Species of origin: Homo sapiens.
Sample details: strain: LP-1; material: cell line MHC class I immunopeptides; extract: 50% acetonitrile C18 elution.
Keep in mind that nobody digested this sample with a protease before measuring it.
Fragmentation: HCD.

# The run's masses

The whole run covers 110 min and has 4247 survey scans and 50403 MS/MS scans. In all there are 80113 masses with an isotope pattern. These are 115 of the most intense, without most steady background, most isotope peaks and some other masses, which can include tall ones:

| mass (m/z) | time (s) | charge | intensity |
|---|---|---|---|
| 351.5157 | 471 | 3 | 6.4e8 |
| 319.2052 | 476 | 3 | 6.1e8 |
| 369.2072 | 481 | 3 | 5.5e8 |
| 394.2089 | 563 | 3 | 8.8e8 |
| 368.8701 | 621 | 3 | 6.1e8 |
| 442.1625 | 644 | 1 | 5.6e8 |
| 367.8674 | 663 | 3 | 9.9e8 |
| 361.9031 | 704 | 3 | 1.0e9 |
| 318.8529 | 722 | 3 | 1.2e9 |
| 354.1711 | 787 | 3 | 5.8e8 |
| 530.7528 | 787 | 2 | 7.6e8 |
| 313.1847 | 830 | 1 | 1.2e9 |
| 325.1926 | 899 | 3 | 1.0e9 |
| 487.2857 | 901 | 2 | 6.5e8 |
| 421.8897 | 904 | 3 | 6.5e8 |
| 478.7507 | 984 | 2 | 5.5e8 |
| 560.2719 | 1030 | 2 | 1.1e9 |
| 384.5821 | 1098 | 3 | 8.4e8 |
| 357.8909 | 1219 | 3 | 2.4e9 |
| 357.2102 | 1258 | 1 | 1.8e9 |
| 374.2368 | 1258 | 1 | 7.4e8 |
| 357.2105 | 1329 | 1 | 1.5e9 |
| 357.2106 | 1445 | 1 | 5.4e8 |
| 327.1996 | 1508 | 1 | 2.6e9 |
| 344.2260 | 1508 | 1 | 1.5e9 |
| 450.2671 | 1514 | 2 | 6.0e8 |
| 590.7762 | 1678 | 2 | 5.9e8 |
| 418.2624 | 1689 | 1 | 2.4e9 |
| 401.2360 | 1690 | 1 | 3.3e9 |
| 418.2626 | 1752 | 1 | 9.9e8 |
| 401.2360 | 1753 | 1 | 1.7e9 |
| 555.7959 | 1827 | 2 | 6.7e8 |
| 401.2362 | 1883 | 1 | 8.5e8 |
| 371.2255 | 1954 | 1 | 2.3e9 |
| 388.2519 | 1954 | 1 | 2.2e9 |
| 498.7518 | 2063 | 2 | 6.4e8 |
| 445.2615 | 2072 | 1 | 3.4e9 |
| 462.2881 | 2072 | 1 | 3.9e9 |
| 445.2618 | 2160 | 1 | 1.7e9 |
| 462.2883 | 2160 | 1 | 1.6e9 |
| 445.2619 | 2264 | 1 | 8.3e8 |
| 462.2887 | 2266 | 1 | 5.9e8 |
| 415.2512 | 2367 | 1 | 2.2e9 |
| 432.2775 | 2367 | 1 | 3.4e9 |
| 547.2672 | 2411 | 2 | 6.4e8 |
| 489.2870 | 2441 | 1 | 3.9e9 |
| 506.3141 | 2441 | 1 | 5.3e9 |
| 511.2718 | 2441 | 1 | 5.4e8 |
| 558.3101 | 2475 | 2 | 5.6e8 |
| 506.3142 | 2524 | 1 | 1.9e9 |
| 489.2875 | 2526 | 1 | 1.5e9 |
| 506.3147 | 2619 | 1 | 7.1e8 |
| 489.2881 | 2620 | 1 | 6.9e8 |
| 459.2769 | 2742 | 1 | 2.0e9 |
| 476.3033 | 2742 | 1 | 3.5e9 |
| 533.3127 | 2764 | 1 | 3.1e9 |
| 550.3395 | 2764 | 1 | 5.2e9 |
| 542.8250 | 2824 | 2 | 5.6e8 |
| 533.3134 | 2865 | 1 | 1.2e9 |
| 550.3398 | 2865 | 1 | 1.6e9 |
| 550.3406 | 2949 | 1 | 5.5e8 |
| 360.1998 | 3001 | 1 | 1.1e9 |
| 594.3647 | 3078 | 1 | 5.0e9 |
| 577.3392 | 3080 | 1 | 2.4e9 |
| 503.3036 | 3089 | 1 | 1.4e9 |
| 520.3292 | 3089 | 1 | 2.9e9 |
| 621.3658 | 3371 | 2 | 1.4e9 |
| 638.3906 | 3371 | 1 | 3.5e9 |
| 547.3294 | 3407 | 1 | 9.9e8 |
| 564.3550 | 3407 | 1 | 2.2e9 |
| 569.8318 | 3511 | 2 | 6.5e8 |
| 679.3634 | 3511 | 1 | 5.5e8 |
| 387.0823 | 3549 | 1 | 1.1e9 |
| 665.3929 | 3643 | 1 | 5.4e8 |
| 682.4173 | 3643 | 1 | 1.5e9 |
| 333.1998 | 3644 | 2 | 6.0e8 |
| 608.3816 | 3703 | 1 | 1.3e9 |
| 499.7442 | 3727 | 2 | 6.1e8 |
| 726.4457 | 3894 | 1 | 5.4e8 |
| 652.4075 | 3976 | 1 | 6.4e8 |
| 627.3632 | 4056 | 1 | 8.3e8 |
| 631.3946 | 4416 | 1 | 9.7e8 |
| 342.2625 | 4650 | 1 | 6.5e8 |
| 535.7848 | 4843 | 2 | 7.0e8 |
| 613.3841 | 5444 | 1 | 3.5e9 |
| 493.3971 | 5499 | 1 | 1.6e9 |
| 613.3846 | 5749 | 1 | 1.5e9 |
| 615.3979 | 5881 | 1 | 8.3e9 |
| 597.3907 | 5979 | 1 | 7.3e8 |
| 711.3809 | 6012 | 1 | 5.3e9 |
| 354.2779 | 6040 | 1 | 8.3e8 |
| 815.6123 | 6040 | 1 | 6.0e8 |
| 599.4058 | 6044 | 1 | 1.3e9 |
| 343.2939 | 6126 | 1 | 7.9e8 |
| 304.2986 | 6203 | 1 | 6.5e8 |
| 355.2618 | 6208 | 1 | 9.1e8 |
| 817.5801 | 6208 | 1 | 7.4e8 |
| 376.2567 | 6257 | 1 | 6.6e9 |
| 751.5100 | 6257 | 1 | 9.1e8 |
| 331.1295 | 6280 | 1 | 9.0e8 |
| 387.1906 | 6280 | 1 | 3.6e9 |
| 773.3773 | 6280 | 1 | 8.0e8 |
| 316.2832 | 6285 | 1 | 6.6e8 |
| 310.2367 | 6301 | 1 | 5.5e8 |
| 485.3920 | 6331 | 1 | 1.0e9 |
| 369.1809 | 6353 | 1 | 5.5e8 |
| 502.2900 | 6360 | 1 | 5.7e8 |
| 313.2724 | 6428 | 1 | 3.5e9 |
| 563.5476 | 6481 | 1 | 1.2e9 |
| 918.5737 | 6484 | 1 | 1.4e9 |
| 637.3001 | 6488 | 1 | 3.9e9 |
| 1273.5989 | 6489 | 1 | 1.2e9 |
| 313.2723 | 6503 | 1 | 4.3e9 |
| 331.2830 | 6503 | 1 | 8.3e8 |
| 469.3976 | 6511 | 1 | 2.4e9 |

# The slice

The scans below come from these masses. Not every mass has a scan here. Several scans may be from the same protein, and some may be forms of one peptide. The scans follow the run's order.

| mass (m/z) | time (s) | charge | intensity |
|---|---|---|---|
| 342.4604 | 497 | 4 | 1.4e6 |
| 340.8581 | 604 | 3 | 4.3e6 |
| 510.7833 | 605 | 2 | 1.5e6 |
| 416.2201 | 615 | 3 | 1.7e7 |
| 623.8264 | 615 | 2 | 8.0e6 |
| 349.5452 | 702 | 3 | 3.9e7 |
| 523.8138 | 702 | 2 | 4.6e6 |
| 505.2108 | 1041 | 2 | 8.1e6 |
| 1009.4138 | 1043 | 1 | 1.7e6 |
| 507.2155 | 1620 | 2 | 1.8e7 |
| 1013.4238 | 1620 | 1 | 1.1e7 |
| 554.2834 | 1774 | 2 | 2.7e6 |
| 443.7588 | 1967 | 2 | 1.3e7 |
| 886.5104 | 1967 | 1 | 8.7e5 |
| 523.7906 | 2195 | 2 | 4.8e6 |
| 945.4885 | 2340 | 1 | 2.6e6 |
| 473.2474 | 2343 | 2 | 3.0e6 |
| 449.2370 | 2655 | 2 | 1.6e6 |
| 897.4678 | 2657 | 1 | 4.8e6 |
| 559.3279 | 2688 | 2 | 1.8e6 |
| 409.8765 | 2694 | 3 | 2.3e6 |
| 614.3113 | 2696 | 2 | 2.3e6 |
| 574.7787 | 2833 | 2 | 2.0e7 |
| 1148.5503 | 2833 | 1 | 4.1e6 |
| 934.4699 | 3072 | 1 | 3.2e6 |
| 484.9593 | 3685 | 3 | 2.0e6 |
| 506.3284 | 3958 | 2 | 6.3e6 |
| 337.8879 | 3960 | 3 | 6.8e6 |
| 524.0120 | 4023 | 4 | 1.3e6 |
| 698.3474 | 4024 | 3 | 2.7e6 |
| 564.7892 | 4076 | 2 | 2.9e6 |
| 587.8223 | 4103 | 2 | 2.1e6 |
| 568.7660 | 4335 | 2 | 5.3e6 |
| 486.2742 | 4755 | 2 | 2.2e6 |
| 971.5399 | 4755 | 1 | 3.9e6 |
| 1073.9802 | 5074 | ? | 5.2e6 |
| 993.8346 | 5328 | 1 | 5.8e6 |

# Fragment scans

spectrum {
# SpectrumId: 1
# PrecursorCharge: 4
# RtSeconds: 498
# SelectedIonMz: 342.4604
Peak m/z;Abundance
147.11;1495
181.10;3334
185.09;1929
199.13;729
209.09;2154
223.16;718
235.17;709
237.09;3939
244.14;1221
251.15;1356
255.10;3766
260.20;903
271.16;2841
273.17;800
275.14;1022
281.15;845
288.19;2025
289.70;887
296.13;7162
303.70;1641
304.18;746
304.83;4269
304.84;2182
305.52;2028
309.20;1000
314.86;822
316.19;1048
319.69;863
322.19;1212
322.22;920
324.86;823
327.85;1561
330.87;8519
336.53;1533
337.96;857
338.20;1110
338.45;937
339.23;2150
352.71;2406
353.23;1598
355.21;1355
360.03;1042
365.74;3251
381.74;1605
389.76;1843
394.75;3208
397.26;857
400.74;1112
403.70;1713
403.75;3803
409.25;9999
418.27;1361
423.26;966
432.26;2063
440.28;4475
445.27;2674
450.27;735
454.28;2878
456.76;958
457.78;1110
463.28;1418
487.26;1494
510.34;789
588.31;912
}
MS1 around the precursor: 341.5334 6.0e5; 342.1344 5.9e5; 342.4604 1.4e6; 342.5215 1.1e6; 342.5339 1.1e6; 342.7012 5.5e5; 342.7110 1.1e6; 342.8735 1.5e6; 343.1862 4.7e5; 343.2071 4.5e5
Proposed sequence: RSKDEKILHIK
Certainty: medium, 70%
Not ruled out: TNMLKVVALHLK [very low, 10%]
More than one peptide fits the precursor and some of the fragments.
Annotated peaks (top candidate):
| m/z | ion |
|---|---|
| 147.11 | y1+ +K |
| 260.20 | y2+ +I |
| 397.26 | y3+ +H |
| 199.13 | y3++ |
| 510.34 | y4+ +L |
| 487.26 | b4+ |
| 244.14 | b4++ |
| 355.21 | b3-NH3+ |
| 337.96 | precursor-H2O++++ |
| 338.20 | precursor-NH3++++ |

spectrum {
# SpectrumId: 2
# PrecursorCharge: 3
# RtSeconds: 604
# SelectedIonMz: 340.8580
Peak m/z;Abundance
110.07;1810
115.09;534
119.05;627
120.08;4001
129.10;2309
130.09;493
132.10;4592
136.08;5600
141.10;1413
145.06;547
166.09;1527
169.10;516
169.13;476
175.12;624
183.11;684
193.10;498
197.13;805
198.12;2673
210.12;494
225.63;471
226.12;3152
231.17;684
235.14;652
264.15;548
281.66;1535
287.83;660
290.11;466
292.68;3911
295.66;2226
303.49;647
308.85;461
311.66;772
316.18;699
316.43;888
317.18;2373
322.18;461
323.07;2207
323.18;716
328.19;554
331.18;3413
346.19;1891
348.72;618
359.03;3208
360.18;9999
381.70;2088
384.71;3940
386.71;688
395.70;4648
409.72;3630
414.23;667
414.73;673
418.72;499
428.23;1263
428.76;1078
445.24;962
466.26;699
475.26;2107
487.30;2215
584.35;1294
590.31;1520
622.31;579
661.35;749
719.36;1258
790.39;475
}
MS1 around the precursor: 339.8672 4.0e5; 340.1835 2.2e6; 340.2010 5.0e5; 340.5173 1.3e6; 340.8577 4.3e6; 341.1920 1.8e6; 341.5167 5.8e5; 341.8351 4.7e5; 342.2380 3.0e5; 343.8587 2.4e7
Proposed sequence: APQRAHEVL
Certainty: fairly high, 95%
Annotated peaks:
| m/z | ion |
|---|---|
| 132.10 | y1+ +L |
| 231.17 | y2+ +V |
| 475.26 | y8++ |
| 169.10 | b2+ +AP |
| 661.35 | b6+ |
| 331.18 | b6++ |
| 790.39 | b7+ +E |
| 395.70 | b7++ |
| 445.24 | b8++ +V |
| 466.26 | y8-H2O++ |
| 322.18 | b6-H2O++ |
| 141.10 | a2+ |
| 590.31 | int. PQRAH |
| 719.36 | int. PQRAHE |
| 110.07 | imm(H) |

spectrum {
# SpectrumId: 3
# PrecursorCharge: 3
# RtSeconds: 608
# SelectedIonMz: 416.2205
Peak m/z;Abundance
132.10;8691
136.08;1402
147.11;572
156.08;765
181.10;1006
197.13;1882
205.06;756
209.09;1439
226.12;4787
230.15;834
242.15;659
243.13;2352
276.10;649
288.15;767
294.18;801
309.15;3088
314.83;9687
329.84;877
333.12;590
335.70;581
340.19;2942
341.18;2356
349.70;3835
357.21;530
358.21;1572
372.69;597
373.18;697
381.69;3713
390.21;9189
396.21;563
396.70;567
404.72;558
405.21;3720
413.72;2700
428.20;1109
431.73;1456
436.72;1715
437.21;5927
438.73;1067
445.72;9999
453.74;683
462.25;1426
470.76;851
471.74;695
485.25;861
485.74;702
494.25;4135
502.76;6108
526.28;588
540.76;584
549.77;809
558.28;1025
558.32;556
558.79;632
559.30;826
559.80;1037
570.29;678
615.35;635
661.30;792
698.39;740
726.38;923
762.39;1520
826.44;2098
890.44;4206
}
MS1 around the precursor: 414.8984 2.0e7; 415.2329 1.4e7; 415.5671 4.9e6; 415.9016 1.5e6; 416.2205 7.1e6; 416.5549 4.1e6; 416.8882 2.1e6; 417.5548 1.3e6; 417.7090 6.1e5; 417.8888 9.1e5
Proposed sequence: KTKEAGM[+15.9949]QPQL
Certainty: high, 99%
Annotated peaks:
| m/z | ion |
|---|---|
| 132.10 | y1+ +L |
| 357.21 | y3+ +PQ |
| 230.15 | b2+ +KT |
| 558.32 | b5+ +KEA |
| 615.35 | b6+ +G |
| 381.69 | b7++ +M[+15.9949] |
| 890.44 | b8+ +Q |
| 445.72 | b8++ |
| 494.25 | b9++ +P |
| 558.28 | b10++ +Q |
| 242.15 | y2-H2O+ |
| 243.13 | y2-NH3+ |
| 340.19 | y3-NH3+ |
| 372.69 | b7-H2O++ |
| 373.18 | b7-NH3++ |
| 826.44 | b8-CH4SO+ |
| 436.72 | b8-H2O++ |
| 437.21 | b8-NH3++ |
| 485.25 | b9-H2O++ |
| 485.74 | b9-NH3++ |
| 549.77 | b10-NH3++ |
| 205.06 | int. GM[+15.9949] |
| 226.12 | int. QP |
| 276.10 | int. M[+15.9949]Q |
| 333.12 | int. GM[+15.9949]Q |

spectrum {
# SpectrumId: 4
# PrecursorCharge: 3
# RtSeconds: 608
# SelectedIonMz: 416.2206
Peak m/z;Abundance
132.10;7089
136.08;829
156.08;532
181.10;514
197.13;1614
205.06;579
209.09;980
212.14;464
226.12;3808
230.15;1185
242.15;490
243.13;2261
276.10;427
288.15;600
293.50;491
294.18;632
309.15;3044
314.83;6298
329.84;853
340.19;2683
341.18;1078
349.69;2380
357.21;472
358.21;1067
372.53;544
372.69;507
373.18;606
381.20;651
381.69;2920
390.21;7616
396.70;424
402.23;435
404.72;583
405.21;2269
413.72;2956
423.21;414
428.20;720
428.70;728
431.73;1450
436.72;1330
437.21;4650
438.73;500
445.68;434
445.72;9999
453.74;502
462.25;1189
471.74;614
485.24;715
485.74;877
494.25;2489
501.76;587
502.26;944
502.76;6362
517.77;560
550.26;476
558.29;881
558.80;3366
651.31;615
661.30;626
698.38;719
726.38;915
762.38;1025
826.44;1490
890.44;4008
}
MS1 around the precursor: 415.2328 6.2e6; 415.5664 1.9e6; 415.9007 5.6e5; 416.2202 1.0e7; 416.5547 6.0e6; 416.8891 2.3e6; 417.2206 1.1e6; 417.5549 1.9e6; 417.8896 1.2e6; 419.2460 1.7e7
Same precursor as scan 3 and at about the same time. Shared peaks include that scan's b2+, b7++, b8+, b8++, b9++, y1+ and y3+.
Proposed sequence: KTKEAGM[+15.9949]QPQL
Certainty: high, 98%
Annotated peaks:
| m/z | ion |
|---|---|
| 132.10 | y1+ +L |
| 357.21 | y3+ +PQ |
| 230.15 | b2+ +KT |
| 762.38 | b7+ |
| 381.69 | b7++ |
| 890.44 | b8+ +Q |
| 445.72 | b8++ |
| 494.25 | b9++ +P |
| 242.15 | y2-H2O+ |
| 243.13 | y2-NH3+ |
| 340.19 | y3-NH3+ |
| 212.14 | b2-H2O+ |
| 698.38 | b7-CH4SO+ |
| 372.69 | b7-H2O++ |
| 373.18 | b7-NH3++ |
| 826.44 | b8-CH4SO+ |
| 436.72 | b8-H2O++ |
| 437.21 | b8-NH3++ |
| 485.24 | b9-H2O++ |
| 485.74 | b9-NH3++ |
| 205.06 | int. GM[+15.9949] |
| 226.12 | int. QP |
| 276.10 | int. M[+15.9949]Q |

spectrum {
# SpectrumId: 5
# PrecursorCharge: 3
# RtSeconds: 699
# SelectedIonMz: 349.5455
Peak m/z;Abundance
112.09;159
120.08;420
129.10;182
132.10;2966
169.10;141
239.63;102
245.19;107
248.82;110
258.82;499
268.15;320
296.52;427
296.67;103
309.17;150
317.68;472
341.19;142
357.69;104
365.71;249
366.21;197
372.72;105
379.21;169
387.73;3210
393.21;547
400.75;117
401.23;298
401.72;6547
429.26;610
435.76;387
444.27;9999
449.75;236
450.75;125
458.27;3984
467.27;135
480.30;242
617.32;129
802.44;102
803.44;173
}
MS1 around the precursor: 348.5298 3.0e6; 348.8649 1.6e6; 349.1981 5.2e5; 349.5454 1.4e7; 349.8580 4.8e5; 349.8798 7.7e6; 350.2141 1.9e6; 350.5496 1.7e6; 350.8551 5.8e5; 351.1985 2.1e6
Proposed sequence: SPRHRPALL
Certainty: high, 99%
Annotated peaks:
| m/z | ion |
|---|---|
| 132.10 | y1+ +L |
| 245.19 | y2+ +L |
| 480.30 | y8++ |
| 341.19 | b3+ +SPR |
| 239.63 | b4++ +H |
| 317.68 | b5++ +R |
| 366.21 | b6++ +P |
| 802.44 | b7+ +A |
| 401.72 | b7++ |
| 458.27 | b8++ +L |
| 617.32 | b5-NH3+ |
| 309.17 | b5-NH3++ |
| 357.69 | b6-NH3++ |
| 393.21 | b7-NH3++ |
| 449.75 | b8-NH3++ |
| 169.10 | int. PA |
| 112.09 | imm(R-NH3) |

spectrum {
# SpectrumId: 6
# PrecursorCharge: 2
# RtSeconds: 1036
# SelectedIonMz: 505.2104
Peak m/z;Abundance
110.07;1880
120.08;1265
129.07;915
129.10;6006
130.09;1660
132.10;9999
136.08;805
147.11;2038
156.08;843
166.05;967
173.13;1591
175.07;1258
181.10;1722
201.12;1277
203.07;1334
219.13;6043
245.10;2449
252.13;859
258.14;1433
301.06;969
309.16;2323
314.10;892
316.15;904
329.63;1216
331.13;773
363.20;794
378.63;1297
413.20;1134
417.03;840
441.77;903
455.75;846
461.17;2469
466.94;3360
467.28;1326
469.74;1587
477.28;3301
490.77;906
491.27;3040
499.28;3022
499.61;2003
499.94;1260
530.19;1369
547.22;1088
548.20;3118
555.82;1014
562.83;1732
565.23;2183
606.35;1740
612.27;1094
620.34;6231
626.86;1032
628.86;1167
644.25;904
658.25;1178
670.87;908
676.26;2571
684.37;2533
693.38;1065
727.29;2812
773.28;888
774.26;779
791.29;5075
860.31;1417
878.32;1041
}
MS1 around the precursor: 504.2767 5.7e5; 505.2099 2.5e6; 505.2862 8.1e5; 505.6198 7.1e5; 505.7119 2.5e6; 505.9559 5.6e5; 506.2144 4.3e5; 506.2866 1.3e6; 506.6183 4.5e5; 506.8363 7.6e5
Proposed sequence: M[+15.9949]PTDSQDSL
Certainty: fairly high, 95%
Annotated peaks:
| m/z | ion |
|---|---|
| 132.10 | y1+ +L |
| 219.13 | y2+ +S |
| 245.10 | b2+ +M[+15.9949]P |
| 461.17 | b4+ +TD |
| 548.20 | b5+ +S |
| 676.26 | b6+ +Q |
| 791.29 | b7+ +D |
| 878.32 | b8+ +S |
| 201.12 | y2-H2O+ |
| 316.15 | y3-H2O+ |
| 181.10 | b2-CH4SO+ |
| 530.19 | b5-H2O+ |
| 612.27 | b6-CH4SO+ |
| 658.25 | b6-H2O+ |
| 727.29 | b7-CH4SO+ |
| 773.28 | b7-H2O+ |
| 774.26 | b7-NH3+ |
| 860.31 | b8-H2O+ |
| 331.13 | int. DSQ |
| 644.25 | int. PTDSQD |

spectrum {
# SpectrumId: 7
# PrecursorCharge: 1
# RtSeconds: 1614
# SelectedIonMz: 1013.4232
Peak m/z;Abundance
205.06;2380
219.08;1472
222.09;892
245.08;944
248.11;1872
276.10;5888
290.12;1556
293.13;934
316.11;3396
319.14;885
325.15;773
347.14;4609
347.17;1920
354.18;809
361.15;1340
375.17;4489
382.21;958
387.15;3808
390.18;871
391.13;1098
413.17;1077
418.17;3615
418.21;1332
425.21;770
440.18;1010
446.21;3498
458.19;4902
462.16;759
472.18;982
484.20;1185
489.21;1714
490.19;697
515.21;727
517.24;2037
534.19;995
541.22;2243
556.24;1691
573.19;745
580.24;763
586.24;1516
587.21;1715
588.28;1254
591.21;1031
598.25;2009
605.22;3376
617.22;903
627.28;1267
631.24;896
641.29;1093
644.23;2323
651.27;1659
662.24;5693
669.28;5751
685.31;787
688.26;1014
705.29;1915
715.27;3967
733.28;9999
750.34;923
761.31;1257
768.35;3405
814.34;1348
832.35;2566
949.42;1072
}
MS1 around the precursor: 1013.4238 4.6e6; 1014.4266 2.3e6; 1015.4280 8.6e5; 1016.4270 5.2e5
Proposed sequence: DEAAAM[+15.9949]GAVY
Certainty: high, 99%
Annotated peaks:
| m/z | ion |
|---|---|
| 556.24 | y5+ |
| 627.28 | y6+ +A |
| 245.08 | b2+ +DE |
| 316.11 | b3+ +A |
| 387.15 | b4+ +A |
| 458.19 | b5+ +A |
| 605.22 | b6+ +M[+15.9949] |
| 662.24 | b7+ +G |
| 733.28 | b8+ +A |
| 832.35 | b9+ +V |
| 440.18 | b5-H2O+ |
| 541.22 | b6-CH4SO+ |
| 587.21 | b6-H2O+ |
| 598.25 | b7-CH4SO+ |
| 644.23 | b7-H2O+ |
| 669.28 | b8-CH4SO+ |
| 715.27 | b8-H2O+ |
| 768.35 | b9-CH4SO+ |
| 814.34 | b9-H2O+ |
| 705.29 | a8+ |
| 949.42 | precursor-CH4SO+ |
| 276.10 | int. AM[+15.9949]G |
| 290.12 | int. AAM[+15.9949] |
| 347.14 | int. AAM[+15.9949]G |
| 361.15 | int. AAAM[+15.9949] |
| 375.17 | int. M[+15.9949]GAV |

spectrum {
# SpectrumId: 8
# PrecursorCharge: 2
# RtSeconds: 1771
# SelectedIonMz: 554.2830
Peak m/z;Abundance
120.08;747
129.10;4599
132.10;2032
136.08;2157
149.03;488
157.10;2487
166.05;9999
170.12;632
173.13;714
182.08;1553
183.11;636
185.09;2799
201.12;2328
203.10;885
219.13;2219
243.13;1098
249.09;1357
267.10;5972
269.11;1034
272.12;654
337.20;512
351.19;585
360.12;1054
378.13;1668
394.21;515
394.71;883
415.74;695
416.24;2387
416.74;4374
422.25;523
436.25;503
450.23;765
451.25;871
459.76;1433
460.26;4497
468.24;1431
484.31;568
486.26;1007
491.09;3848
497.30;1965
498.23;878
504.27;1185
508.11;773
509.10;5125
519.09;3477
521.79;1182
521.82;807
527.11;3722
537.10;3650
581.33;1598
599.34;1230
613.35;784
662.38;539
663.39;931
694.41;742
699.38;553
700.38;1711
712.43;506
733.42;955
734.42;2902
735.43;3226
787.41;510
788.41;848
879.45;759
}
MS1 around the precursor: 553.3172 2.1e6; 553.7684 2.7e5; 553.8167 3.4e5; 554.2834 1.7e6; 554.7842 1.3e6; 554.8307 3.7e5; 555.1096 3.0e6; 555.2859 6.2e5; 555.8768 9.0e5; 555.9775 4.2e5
Proposed sequence: EVKEIIETM[+15.9949]
Certainty: high, 99%
Annotated peaks:
| m/z | ion |
|---|---|
| 166.05 | y1+ +M[+15.9949] |
| 267.10 | y2+ +T |
| 879.45 | y7+ |
| 486.26 | b4+ |
| 599.34 | b5+ +I |
| 712.43 | b6+ +I |
| 203.10 | y2-CH4SO+ |
| 249.09 | y2-H2O+ |
| 378.13 | y3-H2O+ |
| 468.24 | b4-H2O+ |
| 581.33 | b5-H2O+ |
| 694.41 | b6-H2O+ |
| 201.12 | a2+ |
| 484.31 | int. KEII |

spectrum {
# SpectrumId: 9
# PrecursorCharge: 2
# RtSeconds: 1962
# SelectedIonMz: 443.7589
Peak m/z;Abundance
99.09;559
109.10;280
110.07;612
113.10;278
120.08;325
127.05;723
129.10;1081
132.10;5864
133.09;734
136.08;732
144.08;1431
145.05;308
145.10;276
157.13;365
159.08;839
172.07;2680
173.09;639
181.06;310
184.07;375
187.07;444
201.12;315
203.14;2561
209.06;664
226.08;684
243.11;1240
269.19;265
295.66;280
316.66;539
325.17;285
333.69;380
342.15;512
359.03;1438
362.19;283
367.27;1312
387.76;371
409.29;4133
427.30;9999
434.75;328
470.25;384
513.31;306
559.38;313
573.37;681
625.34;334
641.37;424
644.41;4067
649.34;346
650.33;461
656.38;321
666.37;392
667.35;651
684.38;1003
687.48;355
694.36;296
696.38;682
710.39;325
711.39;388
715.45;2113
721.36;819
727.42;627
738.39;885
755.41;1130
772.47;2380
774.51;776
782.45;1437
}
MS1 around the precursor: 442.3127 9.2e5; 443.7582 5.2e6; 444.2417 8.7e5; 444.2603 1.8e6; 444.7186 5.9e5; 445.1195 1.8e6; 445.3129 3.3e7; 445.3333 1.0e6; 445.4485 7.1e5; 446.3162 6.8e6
Proposed sequence: NGAARLTAL
Certainty: high, 99%
Annotated peaks:
| m/z | ion |
|---|---|
| 132.10 | y1+ +L |
| 203.14 | y2+ +A |
| 573.37 | y5+ +RLT |
| 644.41 | y6+ +A |
| 715.45 | y7+ +A |
| 772.47 | y8+ +G |
| 172.07 | b2+ +NG |
| 243.11 | b3+ +A |
| 470.25 | b5+ +AR |
| 684.38 | b7+ +LT |
| 755.41 | b8+ +A |
| 226.08 | b3-NH3+ |
| 666.37 | b7-H2O+ |
| 667.35 | b7-NH3+ |
| 333.69 | b7-H2O++ |
| 738.39 | b8-NH3+ |
| 144.08 | a2+ |
| 656.38 | a7+ |
| 727.42 | a8+ |
| 434.75 | precursor-H2O++ |
| 145.10 | int. TA-CO |
| 173.09 | int. TA |

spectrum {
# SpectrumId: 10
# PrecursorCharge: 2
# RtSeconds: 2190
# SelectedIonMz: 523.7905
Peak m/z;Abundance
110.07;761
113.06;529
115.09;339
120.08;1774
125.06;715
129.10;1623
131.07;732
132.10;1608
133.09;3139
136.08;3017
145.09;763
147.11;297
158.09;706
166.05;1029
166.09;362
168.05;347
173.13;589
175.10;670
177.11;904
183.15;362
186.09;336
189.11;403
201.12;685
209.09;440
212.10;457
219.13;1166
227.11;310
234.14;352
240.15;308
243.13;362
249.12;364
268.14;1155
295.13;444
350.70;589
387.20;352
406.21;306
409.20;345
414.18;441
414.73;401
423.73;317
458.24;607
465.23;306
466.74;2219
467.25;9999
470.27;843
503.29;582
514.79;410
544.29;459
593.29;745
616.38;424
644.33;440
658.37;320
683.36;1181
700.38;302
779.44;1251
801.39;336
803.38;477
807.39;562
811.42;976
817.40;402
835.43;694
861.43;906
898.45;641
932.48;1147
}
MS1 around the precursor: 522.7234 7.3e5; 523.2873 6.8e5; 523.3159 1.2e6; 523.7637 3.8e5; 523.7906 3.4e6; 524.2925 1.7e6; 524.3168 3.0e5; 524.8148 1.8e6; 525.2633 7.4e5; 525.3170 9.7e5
Proposed sequence: [-17.0265]-QRYLRQSL
Certainty: high, 99%
Annotated peaks:
| m/z | ion |
|---|---|
| 132.10 | y1+ +L |
| 219.13 | y2+ +S |
| 503.29 | y4+ +RQ |
| 616.38 | y5+ +L |
| 779.44 | y6+ +Y |
| 268.14 | b2+ +[-17.0265]-QR |
| 544.29 | b4+ +YL |
| 700.38 | b5+ +R |
| 350.70 | b5++ |
| 414.73 | b6++ +Q |
| 458.24 | b7++ +S |
| 201.12 | y2-H2O+ |
| 414.18 | b3-NH3+ |
| 683.36 | b5-NH3+ |
| 811.42 | b6-NH3+ |
| 406.21 | b6-NH3++ |
| 898.45 | b7-NH3+ |
| 240.15 | a2+ |
| 136.08 | imm(Y) |

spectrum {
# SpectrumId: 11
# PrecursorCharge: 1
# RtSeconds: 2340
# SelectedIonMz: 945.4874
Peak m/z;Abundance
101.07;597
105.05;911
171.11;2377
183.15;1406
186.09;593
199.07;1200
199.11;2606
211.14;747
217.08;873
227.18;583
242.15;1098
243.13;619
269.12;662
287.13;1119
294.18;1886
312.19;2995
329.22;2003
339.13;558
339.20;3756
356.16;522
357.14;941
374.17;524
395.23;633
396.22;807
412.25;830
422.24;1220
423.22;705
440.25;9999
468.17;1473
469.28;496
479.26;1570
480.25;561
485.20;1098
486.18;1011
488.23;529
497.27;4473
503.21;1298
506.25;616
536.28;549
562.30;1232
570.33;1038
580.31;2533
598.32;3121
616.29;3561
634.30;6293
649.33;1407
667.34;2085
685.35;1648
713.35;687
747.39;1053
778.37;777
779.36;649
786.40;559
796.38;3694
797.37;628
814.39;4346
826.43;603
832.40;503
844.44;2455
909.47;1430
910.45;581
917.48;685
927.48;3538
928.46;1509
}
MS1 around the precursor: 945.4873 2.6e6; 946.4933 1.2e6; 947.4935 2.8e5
Proposed sequence: TPIQGTSEL
Certainty: high, 99%
Annotated peaks:
| m/z | ion |
|---|---|
| 506.25 | y5+ |
| 634.30 | y6+ +Q |
| 747.39 | y7+ +I |
| 844.44 | y8+ +P |
| 199.11 | b2+ +TP |
| 312.19 | b3+ +I |
| 440.25 | b4+ +Q |
| 497.27 | b5+ +G |
| 598.32 | b6+ +T |
| 685.35 | b7+ +S |
| 814.39 | b8+ +E |
| 243.13 | y2-H2O+ |
| 488.23 | y5-H2O+ |
| 616.29 | y6-H2O+ |
| 826.43 | y8-H2O+ |
| 422.24 | b4-H2O+ |
| 423.22 | b4-NH3+ |
| 479.26 | b5-H2O+ |
| 480.25 | b5-NH3+ |
| 580.31 | b6-H2O+ |
| 667.34 | b7-H2O+ |
| 796.38 | b8-H2O+ |
| 797.37 | b8-NH3+ |
| 171.11 | a2+ |
| 412.25 | a4+ |
| 469.28 | a5+ |
| 570.33 | a6+ |
| 786.40 | a8+ |
| 927.48 | precursor-H2O+ |
| 928.46 | precursor-NH3+ |
| 183.15 | int. PI-CO |
| 186.09 | int. QG |
| 199.07 | int. SE-H2O |
| 211.14 | int. PI |
| 217.08 | int. SE |
| 242.15 | int. IQ |
| 269.12 | int. QGT-H2O |
| 287.13 | int. QGT |
| 339.20 | int. PIQ |
| 374.17 | int. QGTS |
| 396.22 | int. PIQG |
| 101.07 | imm(Q) |

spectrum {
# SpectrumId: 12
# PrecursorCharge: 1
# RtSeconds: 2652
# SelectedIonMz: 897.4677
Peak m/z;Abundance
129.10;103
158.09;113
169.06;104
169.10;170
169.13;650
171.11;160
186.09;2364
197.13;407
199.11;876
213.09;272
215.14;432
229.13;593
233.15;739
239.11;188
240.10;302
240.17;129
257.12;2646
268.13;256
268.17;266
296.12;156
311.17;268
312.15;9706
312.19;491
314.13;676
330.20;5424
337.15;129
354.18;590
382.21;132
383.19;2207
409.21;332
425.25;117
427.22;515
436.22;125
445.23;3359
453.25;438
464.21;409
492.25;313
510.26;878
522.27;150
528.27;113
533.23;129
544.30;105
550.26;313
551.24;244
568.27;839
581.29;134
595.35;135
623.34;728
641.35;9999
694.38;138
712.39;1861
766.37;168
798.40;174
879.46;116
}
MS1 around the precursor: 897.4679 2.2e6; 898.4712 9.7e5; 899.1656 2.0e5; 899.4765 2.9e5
Proposed sequence: NAAPVDPTL
Certainty: high, 99%
Annotated peaks:
| m/z | ion |
|---|---|
| 233.15 | y2+ +TL |
| 330.20 | y3+ +P |
| 445.23 | y4+ +D |
| 544.30 | y5+ +V |
| 641.35 | y6+ +P |
| 712.39 | y7+ +A |
| 186.09 | b2+ +NA |
| 257.12 | b3+ +A |
| 354.18 | b4+ +P |
| 453.25 | b5+ +V |
| 568.27 | b6+ +D |
| 766.37 | b8+ +PT |
| 215.14 | y2-H2O+ |
| 312.19 | y3-H2O+ |
| 427.22 | y4-H2O+ |
| 623.34 | y6-H2O+ |
| 694.38 | y7-H2O+ |
| 337.15 | b4-NH3+ |
| 436.22 | b5-NH3+ |
| 550.26 | b6-H2O+ |
| 551.24 | b6-NH3+ |
| 158.09 | a2+ |
| 229.13 | a3+ |
| 425.25 | a5+ |
| 879.46 | precursor-H2O+ |
| 169.10 | int. AP |
| 169.13 | int. PV-CO |
| 171.11 | int. PT-CO |
| 197.13 | int. PV |
| 199.11 | int. PT |
| 213.09 | int. DP |
| 268.17 | int. APV |
| 296.12 | int. DPT-H2O |
| 312.15 | int. PVD |
| 314.13 | int. DPT |
| 383.19 | int. APVD |
| 409.21 | int. PVDP |
| 510.26 | int. PVDPT |

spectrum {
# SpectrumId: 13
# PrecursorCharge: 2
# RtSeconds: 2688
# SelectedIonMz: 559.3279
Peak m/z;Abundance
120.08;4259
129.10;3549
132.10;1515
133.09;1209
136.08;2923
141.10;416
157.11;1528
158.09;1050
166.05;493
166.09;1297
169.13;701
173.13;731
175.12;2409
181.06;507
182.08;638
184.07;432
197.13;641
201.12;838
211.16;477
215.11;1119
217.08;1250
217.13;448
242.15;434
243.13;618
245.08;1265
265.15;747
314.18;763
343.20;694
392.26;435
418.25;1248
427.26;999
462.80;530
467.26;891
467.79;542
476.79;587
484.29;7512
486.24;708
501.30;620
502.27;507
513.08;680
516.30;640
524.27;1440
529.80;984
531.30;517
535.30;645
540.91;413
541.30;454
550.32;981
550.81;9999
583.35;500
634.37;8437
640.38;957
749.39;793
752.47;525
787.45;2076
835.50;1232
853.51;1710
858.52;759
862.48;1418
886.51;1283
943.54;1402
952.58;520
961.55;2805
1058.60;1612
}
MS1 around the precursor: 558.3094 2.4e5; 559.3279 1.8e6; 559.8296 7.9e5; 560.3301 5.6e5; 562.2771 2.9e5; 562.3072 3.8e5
Proposed sequence: RVLDVGFVGR
Certainty: high, 99%
Annotated peaks:
| m/z | ion |
|---|---|
| 175.12 | y1+ +R |
| 535.30 | y5+ |
| 634.37 | y6+ +V |
| 749.39 | y7+ +D |
| 862.48 | y8+ +L |
| 961.55 | y9+ +V |
| 484.29 | b4+ |
| 583.35 | b5+ +V |
| 640.38 | b6+ +G |
| 787.45 | b7+ +F |
| 886.51 | b8+ +V |
| 943.54 | b9+ +G |
| 157.11 | y1-H2O+ |
| 158.09 | y1-NH3+ |
| 215.11 | y2-NH3+ |
| 314.18 | y3-NH3+ |
| 467.26 | b4-NH3+ |
| 858.52 | a8+ |
| 550.32 | precursor-H2O++ |
| 550.81 | precursor-NH3++ |
| 120.08 | imm(F) |

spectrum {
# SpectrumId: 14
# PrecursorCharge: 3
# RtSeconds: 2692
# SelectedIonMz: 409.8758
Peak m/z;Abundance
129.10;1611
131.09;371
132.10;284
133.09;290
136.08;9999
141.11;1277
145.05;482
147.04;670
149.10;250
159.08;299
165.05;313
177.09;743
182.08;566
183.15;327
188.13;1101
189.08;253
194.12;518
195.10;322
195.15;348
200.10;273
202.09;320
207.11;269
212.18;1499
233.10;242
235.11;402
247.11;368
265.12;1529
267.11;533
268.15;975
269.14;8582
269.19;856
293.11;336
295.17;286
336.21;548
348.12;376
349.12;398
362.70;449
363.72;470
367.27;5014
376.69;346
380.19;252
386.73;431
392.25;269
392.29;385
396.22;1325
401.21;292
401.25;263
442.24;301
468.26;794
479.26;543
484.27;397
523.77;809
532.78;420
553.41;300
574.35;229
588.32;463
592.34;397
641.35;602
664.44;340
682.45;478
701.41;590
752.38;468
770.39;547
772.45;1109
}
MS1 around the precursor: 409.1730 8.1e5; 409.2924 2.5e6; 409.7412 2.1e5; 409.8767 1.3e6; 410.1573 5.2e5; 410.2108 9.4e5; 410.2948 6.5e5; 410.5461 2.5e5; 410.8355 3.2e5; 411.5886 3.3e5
Proposed sequence: YEYALRHLY
Certainty: high, 99%
Annotated peaks:
| m/z | ion |
|---|---|
| 182.08 | y1+ +Y |
| 295.17 | y2+ +L |
| 588.32 | y4+ +RH |
| 701.41 | y5+ +L |
| 772.45 | y6+ +A |
| 386.73 | y6++ |
| 468.26 | y7++ +Y |
| 532.78 | y8++ +E |
| 293.11 | b2+ +YE |
| 523.77 | b8++ |
| 265.12 | a2+ |
| 136.08 | imm(Y) |

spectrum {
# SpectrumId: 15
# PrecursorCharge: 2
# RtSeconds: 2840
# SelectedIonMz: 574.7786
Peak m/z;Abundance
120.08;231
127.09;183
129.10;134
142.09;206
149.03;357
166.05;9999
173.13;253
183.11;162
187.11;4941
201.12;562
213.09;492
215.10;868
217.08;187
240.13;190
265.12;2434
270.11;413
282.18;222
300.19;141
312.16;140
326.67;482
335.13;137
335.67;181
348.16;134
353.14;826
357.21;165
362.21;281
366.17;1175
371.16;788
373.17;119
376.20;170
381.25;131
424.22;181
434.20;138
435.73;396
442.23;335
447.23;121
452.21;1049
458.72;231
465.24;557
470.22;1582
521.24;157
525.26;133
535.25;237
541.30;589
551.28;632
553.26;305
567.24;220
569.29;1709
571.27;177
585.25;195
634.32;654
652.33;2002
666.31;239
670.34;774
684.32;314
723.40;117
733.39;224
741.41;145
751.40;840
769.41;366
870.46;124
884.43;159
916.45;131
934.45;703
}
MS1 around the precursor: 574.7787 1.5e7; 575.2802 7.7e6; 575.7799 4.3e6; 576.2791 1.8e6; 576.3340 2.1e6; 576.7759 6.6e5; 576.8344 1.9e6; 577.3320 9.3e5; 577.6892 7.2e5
Proposed sequence: DVPDGTVVTVM[+15.9949]
Certainty: high, 99%
Annotated peaks:
| m/z | ion |
|---|---|
| 166.05 | y1+ +M[+15.9949] |
| 265.12 | y2+ +V |
| 366.17 | y3+ +T |
| 465.24 | y4+ +V |
| 934.45 | y9+ |
| 215.10 | b2+ +DV |
| 312.16 | b3+ +P |
| 585.25 | b6+ +DGT |
| 684.32 | b7+ +V |
| 884.43 | b9+ +VT |
| 201.12 | y2-CH4SO+ |
| 348.16 | y3-H2O+ |
| 447.23 | y4-H2O+ |
| 870.46 | y9-CH4SO+ |
| 916.45 | y9-H2O+ |
| 567.24 | b6-H2O+ |
| 666.31 | b7-H2O+ |
| 187.11 | a2+ |
| 213.09 | int. PD |
| 270.11 | int. PDG |
| 282.18 | int. TVV-H2O |
| 300.19 | int. TVV |
| 357.21 | int. GTVV |
| 371.16 | int. PDGT |
| 373.17 | int. DGTV |
| 470.22 | int. PDGTV |
| 569.29 | int. PDGTVV |

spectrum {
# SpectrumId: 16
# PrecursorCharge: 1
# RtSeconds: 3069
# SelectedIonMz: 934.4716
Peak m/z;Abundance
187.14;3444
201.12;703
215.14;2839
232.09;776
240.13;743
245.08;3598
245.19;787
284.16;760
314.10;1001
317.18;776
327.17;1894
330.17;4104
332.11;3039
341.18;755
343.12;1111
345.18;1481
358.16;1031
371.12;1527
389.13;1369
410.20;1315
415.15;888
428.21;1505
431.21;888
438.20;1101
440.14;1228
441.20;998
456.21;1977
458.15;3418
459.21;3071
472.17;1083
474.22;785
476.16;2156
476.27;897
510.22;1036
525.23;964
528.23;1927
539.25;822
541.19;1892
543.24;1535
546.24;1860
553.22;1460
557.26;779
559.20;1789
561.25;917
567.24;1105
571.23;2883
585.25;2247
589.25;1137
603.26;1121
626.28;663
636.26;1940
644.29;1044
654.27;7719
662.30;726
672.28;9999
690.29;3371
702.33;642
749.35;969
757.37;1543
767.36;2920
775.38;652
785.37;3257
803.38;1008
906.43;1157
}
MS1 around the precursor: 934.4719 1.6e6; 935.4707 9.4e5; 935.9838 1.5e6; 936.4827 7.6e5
Proposed sequence: TIDESGSIL
Certainty: high, 99%
Annotated peaks:
| m/z | ion |
|---|---|
| 245.19 | y2+ +IL |
| 476.27 | y5+ +SGS |
| 215.14 | b2+ +TI |
| 330.17 | b3+ +D |
| 459.21 | b4+ +E |
| 546.24 | b5+ +S |
| 603.26 | b6+ +G |
| 690.29 | b7+ +S |
| 803.38 | b8+ +I |
| 702.33 | y7-H2O+ |
| 441.20 | b4-H2O+ |
| 528.23 | b5-H2O+ |
| 585.25 | b6-H2O+ |
| 672.28 | b7-H2O+ |
| 785.37 | b8-H2O+ |
| 187.14 | a2+ |
| 431.21 | a4+ |
| 662.30 | a7+ |
| 775.38 | a8+ |
| 232.09 | int. SGS |
| 314.10 | int. DES-H2O |
| 332.11 | int. DES |
| 345.18 | int. SGSI |
| 358.16 | int. IDE |
| 389.13 | int. DESG |

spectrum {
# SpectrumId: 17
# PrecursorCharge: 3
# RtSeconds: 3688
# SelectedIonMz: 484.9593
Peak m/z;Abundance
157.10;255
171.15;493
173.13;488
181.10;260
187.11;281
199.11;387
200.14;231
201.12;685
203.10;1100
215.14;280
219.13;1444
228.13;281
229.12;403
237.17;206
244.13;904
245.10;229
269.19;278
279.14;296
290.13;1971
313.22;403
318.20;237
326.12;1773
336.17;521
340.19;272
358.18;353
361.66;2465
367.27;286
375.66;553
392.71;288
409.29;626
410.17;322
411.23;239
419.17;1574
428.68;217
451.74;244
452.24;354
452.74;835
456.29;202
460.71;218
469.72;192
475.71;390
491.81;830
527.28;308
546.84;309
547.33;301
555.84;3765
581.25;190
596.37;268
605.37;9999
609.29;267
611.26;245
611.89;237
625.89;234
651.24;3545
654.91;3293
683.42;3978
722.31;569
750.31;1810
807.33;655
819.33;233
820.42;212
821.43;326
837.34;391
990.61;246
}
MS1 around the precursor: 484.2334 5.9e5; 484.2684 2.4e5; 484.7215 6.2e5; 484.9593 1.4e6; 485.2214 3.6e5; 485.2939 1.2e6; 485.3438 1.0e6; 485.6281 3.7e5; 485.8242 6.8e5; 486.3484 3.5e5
Proposed sequence: SGVVQALRGRLLPS
Certainty: high, 99%
Annotated peaks:
| m/z | ion |
|---|---|
| 203.10 | y2+ +PS |
| 456.29 | y8++ |
| 491.81 | y9++ +A |
| 555.84 | y10++ +Q |
| 605.37 | y11++ +V |
| 654.91 | y12++ +V |
| 683.42 | y13++ +G |
| 244.13 | b3+ +SGV |
| 625.89 | b12++ |
| 546.84 | y10-H2O++ |
| 547.33 | y10-NH3++ |
| 596.37 | y11-H2O++ |
| 157.10 | int. GV |
| 200.14 | int. VQ-CO |
| 228.13 | int. VQ |

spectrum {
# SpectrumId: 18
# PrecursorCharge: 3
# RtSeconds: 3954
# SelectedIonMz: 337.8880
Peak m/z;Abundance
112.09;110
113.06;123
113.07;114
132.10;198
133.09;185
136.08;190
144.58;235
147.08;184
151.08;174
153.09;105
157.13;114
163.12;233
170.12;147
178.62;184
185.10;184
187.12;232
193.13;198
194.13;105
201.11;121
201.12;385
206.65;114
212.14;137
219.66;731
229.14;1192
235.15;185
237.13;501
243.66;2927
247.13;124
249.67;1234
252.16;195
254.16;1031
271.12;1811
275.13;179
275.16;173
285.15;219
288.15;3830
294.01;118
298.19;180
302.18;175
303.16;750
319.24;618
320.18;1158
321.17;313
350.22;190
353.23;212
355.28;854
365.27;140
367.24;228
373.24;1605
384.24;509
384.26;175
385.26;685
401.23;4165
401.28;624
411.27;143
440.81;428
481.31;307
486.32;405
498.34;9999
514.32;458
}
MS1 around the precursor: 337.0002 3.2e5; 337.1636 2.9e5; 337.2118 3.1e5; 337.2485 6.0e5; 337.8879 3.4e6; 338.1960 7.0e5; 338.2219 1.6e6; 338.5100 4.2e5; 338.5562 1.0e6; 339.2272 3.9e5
Proposed sequence: MRLLPRLL
Certainty: high, 99%
Annotated peaks:
| m/z | ion |
|---|---|
| 132.10 | y1+ +L |
| 401.28 | y3+ +RL |
| 498.34 | y4+ +P |
| 249.67 | y4++ |
| 440.81 | y7++ +RLL |
| 288.15 | b2+ +MR |
| 144.58 | b2++ |
| 401.23 | b3+ +L |
| 201.12 | b3++ |
| 514.32 | b4+ +L |
| 384.24 | b6++ +PR |
| 384.26 | y3-NH3+ |
| 481.31 | y4-NH3+ |
| 271.12 | b2-NH3+ |
| 373.24 | a3+ |
| 486.32 | a4+ |
| 254.16 | int. PR |
| 367.24 | int. LPR |
| 112.09 | imm(R-NH3) |

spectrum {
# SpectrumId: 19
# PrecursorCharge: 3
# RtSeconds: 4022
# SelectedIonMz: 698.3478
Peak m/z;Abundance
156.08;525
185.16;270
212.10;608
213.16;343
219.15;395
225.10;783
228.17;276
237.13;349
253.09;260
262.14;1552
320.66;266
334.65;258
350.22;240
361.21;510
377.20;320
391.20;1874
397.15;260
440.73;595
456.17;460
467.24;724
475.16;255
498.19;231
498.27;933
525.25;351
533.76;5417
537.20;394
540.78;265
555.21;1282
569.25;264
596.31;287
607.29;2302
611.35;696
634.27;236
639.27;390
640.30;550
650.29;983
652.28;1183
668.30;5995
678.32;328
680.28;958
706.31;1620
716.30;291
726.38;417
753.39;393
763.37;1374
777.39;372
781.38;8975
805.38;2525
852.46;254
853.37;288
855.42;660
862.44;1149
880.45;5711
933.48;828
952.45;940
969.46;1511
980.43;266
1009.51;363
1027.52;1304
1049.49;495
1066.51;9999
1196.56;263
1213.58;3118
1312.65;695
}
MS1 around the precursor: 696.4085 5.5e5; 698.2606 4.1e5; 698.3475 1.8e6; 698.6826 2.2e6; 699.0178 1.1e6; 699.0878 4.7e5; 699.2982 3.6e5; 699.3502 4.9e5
Proposed sequence: DHGSTGILVFPNEDLHVKD
Certainty: high, 98%
Annotated peaks:
| m/z | ion |
|---|---|
| 262.14 | y2+ +KD |
| 361.21 | y3+ +V |
| 498.27 | y4+ +H |
| 611.35 | y5+ +L |
| 726.38 | y6+ +D |
| 855.42 | y7+ +E |
| 969.46 | y8+ +N |
| 1066.51 | y9+ +P |
| 533.76 | y9++ |
| 1213.58 | y10+ +F |
| 607.29 | y10++ |
| 1312.65 | y11+ +V |
| 253.09 | b2+ +DH |
| 397.15 | b4+ +GS |
| 498.19 | b5+ +T |
| 555.21 | b6+ +G |
| 668.30 | b7+ +I |
| 334.65 | b7++ |
| 781.38 | b8+ +L |
| 391.20 | b8++ |
| 880.45 | b9+ +V |
| 440.73 | b9++ |
| 1027.52 | b10+ +F |
| 1049.49 | y9-NH3+ |
| 525.25 | y9-NH3++ |
| 1196.56 | y10-NH3+ |
| 537.20 | b6-H2O+ |
| 650.29 | b7-H2O+ |
| 763.37 | b8-H2O+ |
| 862.44 | b9-H2O+ |
| 1009.51 | b10-H2O+ |
| 225.10 | a2+ |
| 640.30 | a7+ |
| 753.39 | a8+ |
| 852.46 | a9+ |
| 185.16 | int. LV-CO |
| 212.10 | int. PN |
| 213.16 | int. LV |
| 228.17 | int. VK |
| 237.13 | int. HV |
| 350.22 | int. LHV |
| 456.17 | int. PNED |
| 569.25 | int. PNEDL |
| 706.31 | int. PNEDLH |

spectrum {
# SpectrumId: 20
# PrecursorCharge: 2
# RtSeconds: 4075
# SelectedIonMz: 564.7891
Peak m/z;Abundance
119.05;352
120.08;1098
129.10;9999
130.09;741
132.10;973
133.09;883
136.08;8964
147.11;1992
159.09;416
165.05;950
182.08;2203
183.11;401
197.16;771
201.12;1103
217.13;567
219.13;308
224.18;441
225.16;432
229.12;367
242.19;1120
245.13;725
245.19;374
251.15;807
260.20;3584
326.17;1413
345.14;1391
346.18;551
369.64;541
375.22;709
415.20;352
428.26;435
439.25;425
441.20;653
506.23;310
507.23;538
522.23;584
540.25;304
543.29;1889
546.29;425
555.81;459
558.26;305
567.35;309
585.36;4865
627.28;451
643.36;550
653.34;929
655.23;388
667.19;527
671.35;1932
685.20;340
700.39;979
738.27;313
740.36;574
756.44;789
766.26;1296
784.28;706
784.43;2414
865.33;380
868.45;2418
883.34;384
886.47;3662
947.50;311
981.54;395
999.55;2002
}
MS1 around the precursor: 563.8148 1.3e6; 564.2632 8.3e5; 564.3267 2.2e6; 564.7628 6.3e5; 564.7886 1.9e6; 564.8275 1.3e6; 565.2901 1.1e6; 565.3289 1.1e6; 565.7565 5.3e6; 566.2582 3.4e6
Proposed sequence: HLYGSLLYY
Certainty: fairly high, 90%
Annotated peaks:
| m/z | ion |
|---|---|
| 182.08 | y1+ +Y |
| 345.14 | y2+ +Y |
| 251.15 | b2+ +HL |
| 558.26 | b5+ +YGS |
| 671.35 | b6+ +L |
| 784.43 | b7+ +L |
| 947.50 | b8+ +Y |
| 540.25 | b5-H2O+ |
| 653.34 | b6-H2O+ |
| 643.36 | a6+ |
| 756.44 | a7+ |
| 136.08 | imm(Y) |

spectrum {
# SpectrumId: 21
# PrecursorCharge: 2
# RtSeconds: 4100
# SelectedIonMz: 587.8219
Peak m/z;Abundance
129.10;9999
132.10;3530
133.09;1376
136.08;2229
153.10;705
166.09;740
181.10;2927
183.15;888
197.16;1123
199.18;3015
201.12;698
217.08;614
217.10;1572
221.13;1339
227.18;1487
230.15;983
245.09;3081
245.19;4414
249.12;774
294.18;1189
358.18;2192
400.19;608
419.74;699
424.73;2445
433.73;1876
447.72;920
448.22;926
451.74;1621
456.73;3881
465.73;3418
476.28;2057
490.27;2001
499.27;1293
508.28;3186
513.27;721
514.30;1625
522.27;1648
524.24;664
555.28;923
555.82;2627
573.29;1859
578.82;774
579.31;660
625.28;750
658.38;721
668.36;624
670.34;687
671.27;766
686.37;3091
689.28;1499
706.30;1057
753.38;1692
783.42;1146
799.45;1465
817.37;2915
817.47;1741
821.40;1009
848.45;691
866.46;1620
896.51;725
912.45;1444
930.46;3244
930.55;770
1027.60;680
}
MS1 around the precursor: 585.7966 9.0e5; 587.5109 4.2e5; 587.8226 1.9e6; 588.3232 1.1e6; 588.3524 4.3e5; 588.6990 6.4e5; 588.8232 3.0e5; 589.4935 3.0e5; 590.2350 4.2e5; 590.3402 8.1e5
Proposed sequence: M[+15.9949]PLDDTKLII
Certainty: high, 99%
Annotated peaks:
| m/z | ion |
|---|---|
| 132.10 | y1+ +I |
| 245.19 | y2+ +I |
| 817.47 | y7+ |
| 930.55 | y8+ +L |
| 1027.60 | y9+ +P |
| 514.30 | y9++ |
| 245.09 | b2+ +M[+15.9949]P |
| 358.18 | b3+ +L |
| 689.28 | b6+ +DDT |
| 817.37 | b7+ +K |
| 930.46 | b8+ +L |
| 465.73 | b8++ |
| 522.27 | b9++ +I |
| 227.18 | y2-H2O+ |
| 799.45 | y7-H2O+ |
| 181.10 | b2-CH4SO+ |
| 294.18 | b3-CH4SO+ |
| 524.24 | b5-CH4SO+ |
| 625.28 | b6-CH4SO+ |
| 671.27 | b6-H2O+ |
| 753.38 | b7-CH4SO+ |
| 400.19 | b7-H2O++ |
| 866.46 | b8-CH4SO+ |
| 912.45 | b8-H2O+ |
| 456.73 | b8-H2O++ |
| 513.27 | b9-H2O++ |
| 217.10 | a2+ |
| 555.82 | precursor-CH4SO++ |
| 578.82 | precursor-H2O++ |
| 579.31 | precursor-NH3++ |
| 670.34 | int. PLDDTK |

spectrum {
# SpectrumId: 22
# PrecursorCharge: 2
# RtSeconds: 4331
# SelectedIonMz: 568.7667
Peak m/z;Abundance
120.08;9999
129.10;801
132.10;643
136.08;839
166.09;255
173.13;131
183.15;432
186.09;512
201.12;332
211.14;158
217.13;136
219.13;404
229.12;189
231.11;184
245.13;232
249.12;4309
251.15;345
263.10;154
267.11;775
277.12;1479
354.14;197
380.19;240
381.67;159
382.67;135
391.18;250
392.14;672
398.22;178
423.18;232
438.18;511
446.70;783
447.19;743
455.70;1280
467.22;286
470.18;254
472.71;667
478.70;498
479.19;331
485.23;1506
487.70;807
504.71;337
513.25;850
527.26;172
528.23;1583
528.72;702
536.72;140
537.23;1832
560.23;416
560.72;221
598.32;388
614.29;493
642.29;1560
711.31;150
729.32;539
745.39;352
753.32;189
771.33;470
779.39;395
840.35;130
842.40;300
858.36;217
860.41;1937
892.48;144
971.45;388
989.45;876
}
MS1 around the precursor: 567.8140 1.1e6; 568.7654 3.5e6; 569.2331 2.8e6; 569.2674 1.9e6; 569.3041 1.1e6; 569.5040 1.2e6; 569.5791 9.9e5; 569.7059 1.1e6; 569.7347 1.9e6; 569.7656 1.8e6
Proposed sequence: FEDFLHESL
Certainty: high, 99%
Annotated peaks:
| m/z | ion |
|---|---|
| 132.10 | y1+ +L |
| 219.13 | y2+ +S |
| 485.23 | y4+ +HE |
| 598.32 | y5+ +L |
| 745.39 | y6+ +F |
| 860.41 | y7+ +D |
| 989.45 | y8+ +E |
| 277.12 | b2+ +FE |
| 392.14 | b3+ +D |
| 201.12 | y2-H2O+ |
| 467.22 | y4-H2O+ |
| 842.40 | y7-H2O+ |
| 971.45 | y8-H2O+ |
| 249.12 | a2+ |
| 251.15 | int. LH |
| 263.10 | int. DF |
| 267.11 | int. HE |
| 354.14 | int. HES |
| 380.19 | int. LHE |
| 398.22 | int. FLH |
| 513.25 | int. DFLH |
| 527.26 | int. FLHE |
| 120.08 | imm(F) |

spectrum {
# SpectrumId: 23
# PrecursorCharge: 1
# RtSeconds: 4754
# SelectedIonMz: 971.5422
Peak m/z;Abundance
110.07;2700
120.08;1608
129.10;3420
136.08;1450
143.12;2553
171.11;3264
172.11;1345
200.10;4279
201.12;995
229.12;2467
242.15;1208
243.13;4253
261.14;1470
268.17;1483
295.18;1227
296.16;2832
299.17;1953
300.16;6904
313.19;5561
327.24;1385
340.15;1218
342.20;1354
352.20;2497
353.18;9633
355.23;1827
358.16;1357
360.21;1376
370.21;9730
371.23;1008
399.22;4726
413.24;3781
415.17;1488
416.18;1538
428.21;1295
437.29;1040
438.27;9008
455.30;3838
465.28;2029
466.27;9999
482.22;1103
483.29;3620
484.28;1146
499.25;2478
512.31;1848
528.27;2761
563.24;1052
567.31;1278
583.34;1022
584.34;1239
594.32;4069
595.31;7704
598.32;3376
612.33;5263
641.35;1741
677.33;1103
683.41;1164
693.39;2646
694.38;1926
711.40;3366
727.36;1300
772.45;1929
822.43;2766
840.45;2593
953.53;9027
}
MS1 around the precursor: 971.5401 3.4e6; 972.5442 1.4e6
Proposed sequence: QAIGIEVEL
Certainty: high, 99%
Annotated peaks:
| m/z | ion |
|---|---|
| 261.14 | y2+ +EL |
| 360.21 | y3+ +V |
| 772.45 | y7+ |
| 200.10 | b2+ +QA |
| 313.19 | b3+ +I |
| 370.21 | b4+ +G |
| 483.29 | b5+ +I |
| 612.33 | b6+ +E |
| 711.40 | b7+ +V |
| 840.45 | b8+ +E |
| 243.13 | y2-H2O+ |
| 342.20 | y3-H2O+ |
| 641.35 | y6-H2O+ |
| 352.20 | b4-H2O+ |
| 353.18 | b4-NH3+ |
| 465.28 | b5-H2O+ |
| 466.27 | b5-NH3+ |
| 594.32 | b6-H2O+ |
| 595.31 | b6-NH3+ |
| 693.39 | b7-H2O+ |
| 694.38 | b7-NH3+ |
| 822.43 | b8-H2O+ |
| 172.11 | a2+ |
| 455.30 | a5+ |
| 584.34 | a6+ |
| 683.41 | a7+ |
| 953.53 | precursor-H2O+ |
| 143.12 | int. IG-CO |
| 171.11 | int. IG |
| 201.12 | int. EV-CO |
| 229.12 | int. EV |
| 242.15 | int. AIG |
| 300.16 | int. GIE |
| 340.15 | int. EVE-H2O |
| 355.23 | int. AIGI |
| 358.16 | int. EVE |
| 399.22 | int. GIEV |
| 413.24 | int. IGIE |

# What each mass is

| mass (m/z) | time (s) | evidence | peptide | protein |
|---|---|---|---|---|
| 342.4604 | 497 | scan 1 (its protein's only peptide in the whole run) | RSKDEKILHIK (uncertain) | OGDH, if the peptide is right (rests on one peptide) |
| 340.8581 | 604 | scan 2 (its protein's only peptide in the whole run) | APQRAHEVL | FBXO28 (rests on one peptide) |
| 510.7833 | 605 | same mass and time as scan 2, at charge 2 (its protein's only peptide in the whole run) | APQRAHEVL | FBXO28 (rests on one peptide) |
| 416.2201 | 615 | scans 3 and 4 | KTKEAGM[+15.9949]QPQL | HYOU1 |
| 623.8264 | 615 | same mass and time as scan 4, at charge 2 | KTKEAGM[+15.9949]QPQL | HYOU1 |
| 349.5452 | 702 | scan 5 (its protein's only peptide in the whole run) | SPRHRPALL | GPRIN3 (rests on one peptide) |
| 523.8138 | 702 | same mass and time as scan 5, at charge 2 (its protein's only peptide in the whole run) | SPRHRPALL | GPRIN3 (rests on one peptide) |
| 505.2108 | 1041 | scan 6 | M[+15.9949]PTDSQDSL | NUP205 |
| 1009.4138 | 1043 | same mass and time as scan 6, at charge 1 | M[+15.9949]PTDSQDSL | NUP205 |
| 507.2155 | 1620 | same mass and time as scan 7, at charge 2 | DEAAAM[+15.9949]GAVY | HYOU1 |
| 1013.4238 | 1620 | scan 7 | DEAAAM[+15.9949]GAVY | HYOU1 |
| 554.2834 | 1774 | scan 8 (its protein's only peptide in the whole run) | EVKEIIETM[+15.9949] | GPRASP3 (rests on one peptide) |
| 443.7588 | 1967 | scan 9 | NGAARLTAL | TGFBR1 (or a close relative) |
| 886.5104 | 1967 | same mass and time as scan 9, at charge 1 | NGAARLTAL | TGFBR1 (or a close relative) |
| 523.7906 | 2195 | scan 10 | [-17.0265]-QRYLRQSL | XPO6 |
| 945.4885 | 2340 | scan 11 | TPIQGTSEL | RUNX3 |
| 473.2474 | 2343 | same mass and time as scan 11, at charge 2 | TPIQGTSEL | RUNX3 |
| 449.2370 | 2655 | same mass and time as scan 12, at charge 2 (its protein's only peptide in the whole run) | NAAPVDPTL | CDC73 (rests on one peptide) |
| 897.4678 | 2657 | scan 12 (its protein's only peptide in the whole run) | NAAPVDPTL | CDC73 (rests on one peptide) |
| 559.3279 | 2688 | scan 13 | RVLDVGFVGR | TIMM29 |
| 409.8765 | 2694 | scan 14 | YEYALRHLY | LGMN |
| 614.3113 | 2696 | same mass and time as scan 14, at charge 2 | YEYALRHLY | LGMN |
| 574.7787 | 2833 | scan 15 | DVPDGTVVTVM[+15.9949] | RUNX3 |
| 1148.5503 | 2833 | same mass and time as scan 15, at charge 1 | DVPDGTVVTVM[+15.9949] | RUNX3 |
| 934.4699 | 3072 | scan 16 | TIDESGSIL | RACGAP1 |
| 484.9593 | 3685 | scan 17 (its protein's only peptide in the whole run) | SGVVQALRGRLLPS | LRP10 (rests on one peptide) |
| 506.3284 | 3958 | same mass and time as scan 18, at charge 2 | MRLLPRLL | SSR1 |
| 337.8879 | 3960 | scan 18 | MRLLPRLL | SSR1 |
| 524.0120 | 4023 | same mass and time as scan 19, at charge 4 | DHGSTGILVFPNEDLHVKD | LGMN |
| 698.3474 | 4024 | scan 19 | DHGSTGILVFPNEDLHVKD | LGMN |
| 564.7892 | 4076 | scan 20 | HLYGSLLYY | NUP205 |
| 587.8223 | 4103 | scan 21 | M[+15.9949]PLDDTKLII | XPO6 |
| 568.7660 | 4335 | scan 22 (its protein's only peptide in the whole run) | FEDFLHESL | POLR3B (rests on one peptide) |
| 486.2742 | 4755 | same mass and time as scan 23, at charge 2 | QAIGIEVEL | NUP205 |
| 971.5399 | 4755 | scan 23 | QAIGIEVEL | NUP205 |
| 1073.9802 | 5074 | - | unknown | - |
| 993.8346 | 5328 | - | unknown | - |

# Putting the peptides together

- Scans 3, 4 and 7: 2 peptides of Hypoxia up-regulated protein 1 (HYOU1, Q9Y4L1). These scans cover residues 249-259 and 412-421 of its 999 residues.
- Scans 6, 20 and 23: 3 peptides of Nuclear pore complex protein Nup205 (NUP205, Q92621). These scans cover residues 683-691, 1420-1428 and 1916-1924 of its 2012 residues.
- Scans 10 and 21: 2 peptides of Exportin-6 (XPO6, Q96QU8). These scans cover residues 487-494 and 776-785 of its 1125 residues.
- Scans 11 and 15: 2 peptides of Runt-related transcription factor 3 (RUNX3, Q13761). These scans cover residues 100-110 and 231-239 of its 415 residues.
- Scans 14 and 19: 2 peptides of Legumain (LGMN, Q99538). These scans cover residues 147-165 and 398-406 of its 433 residues.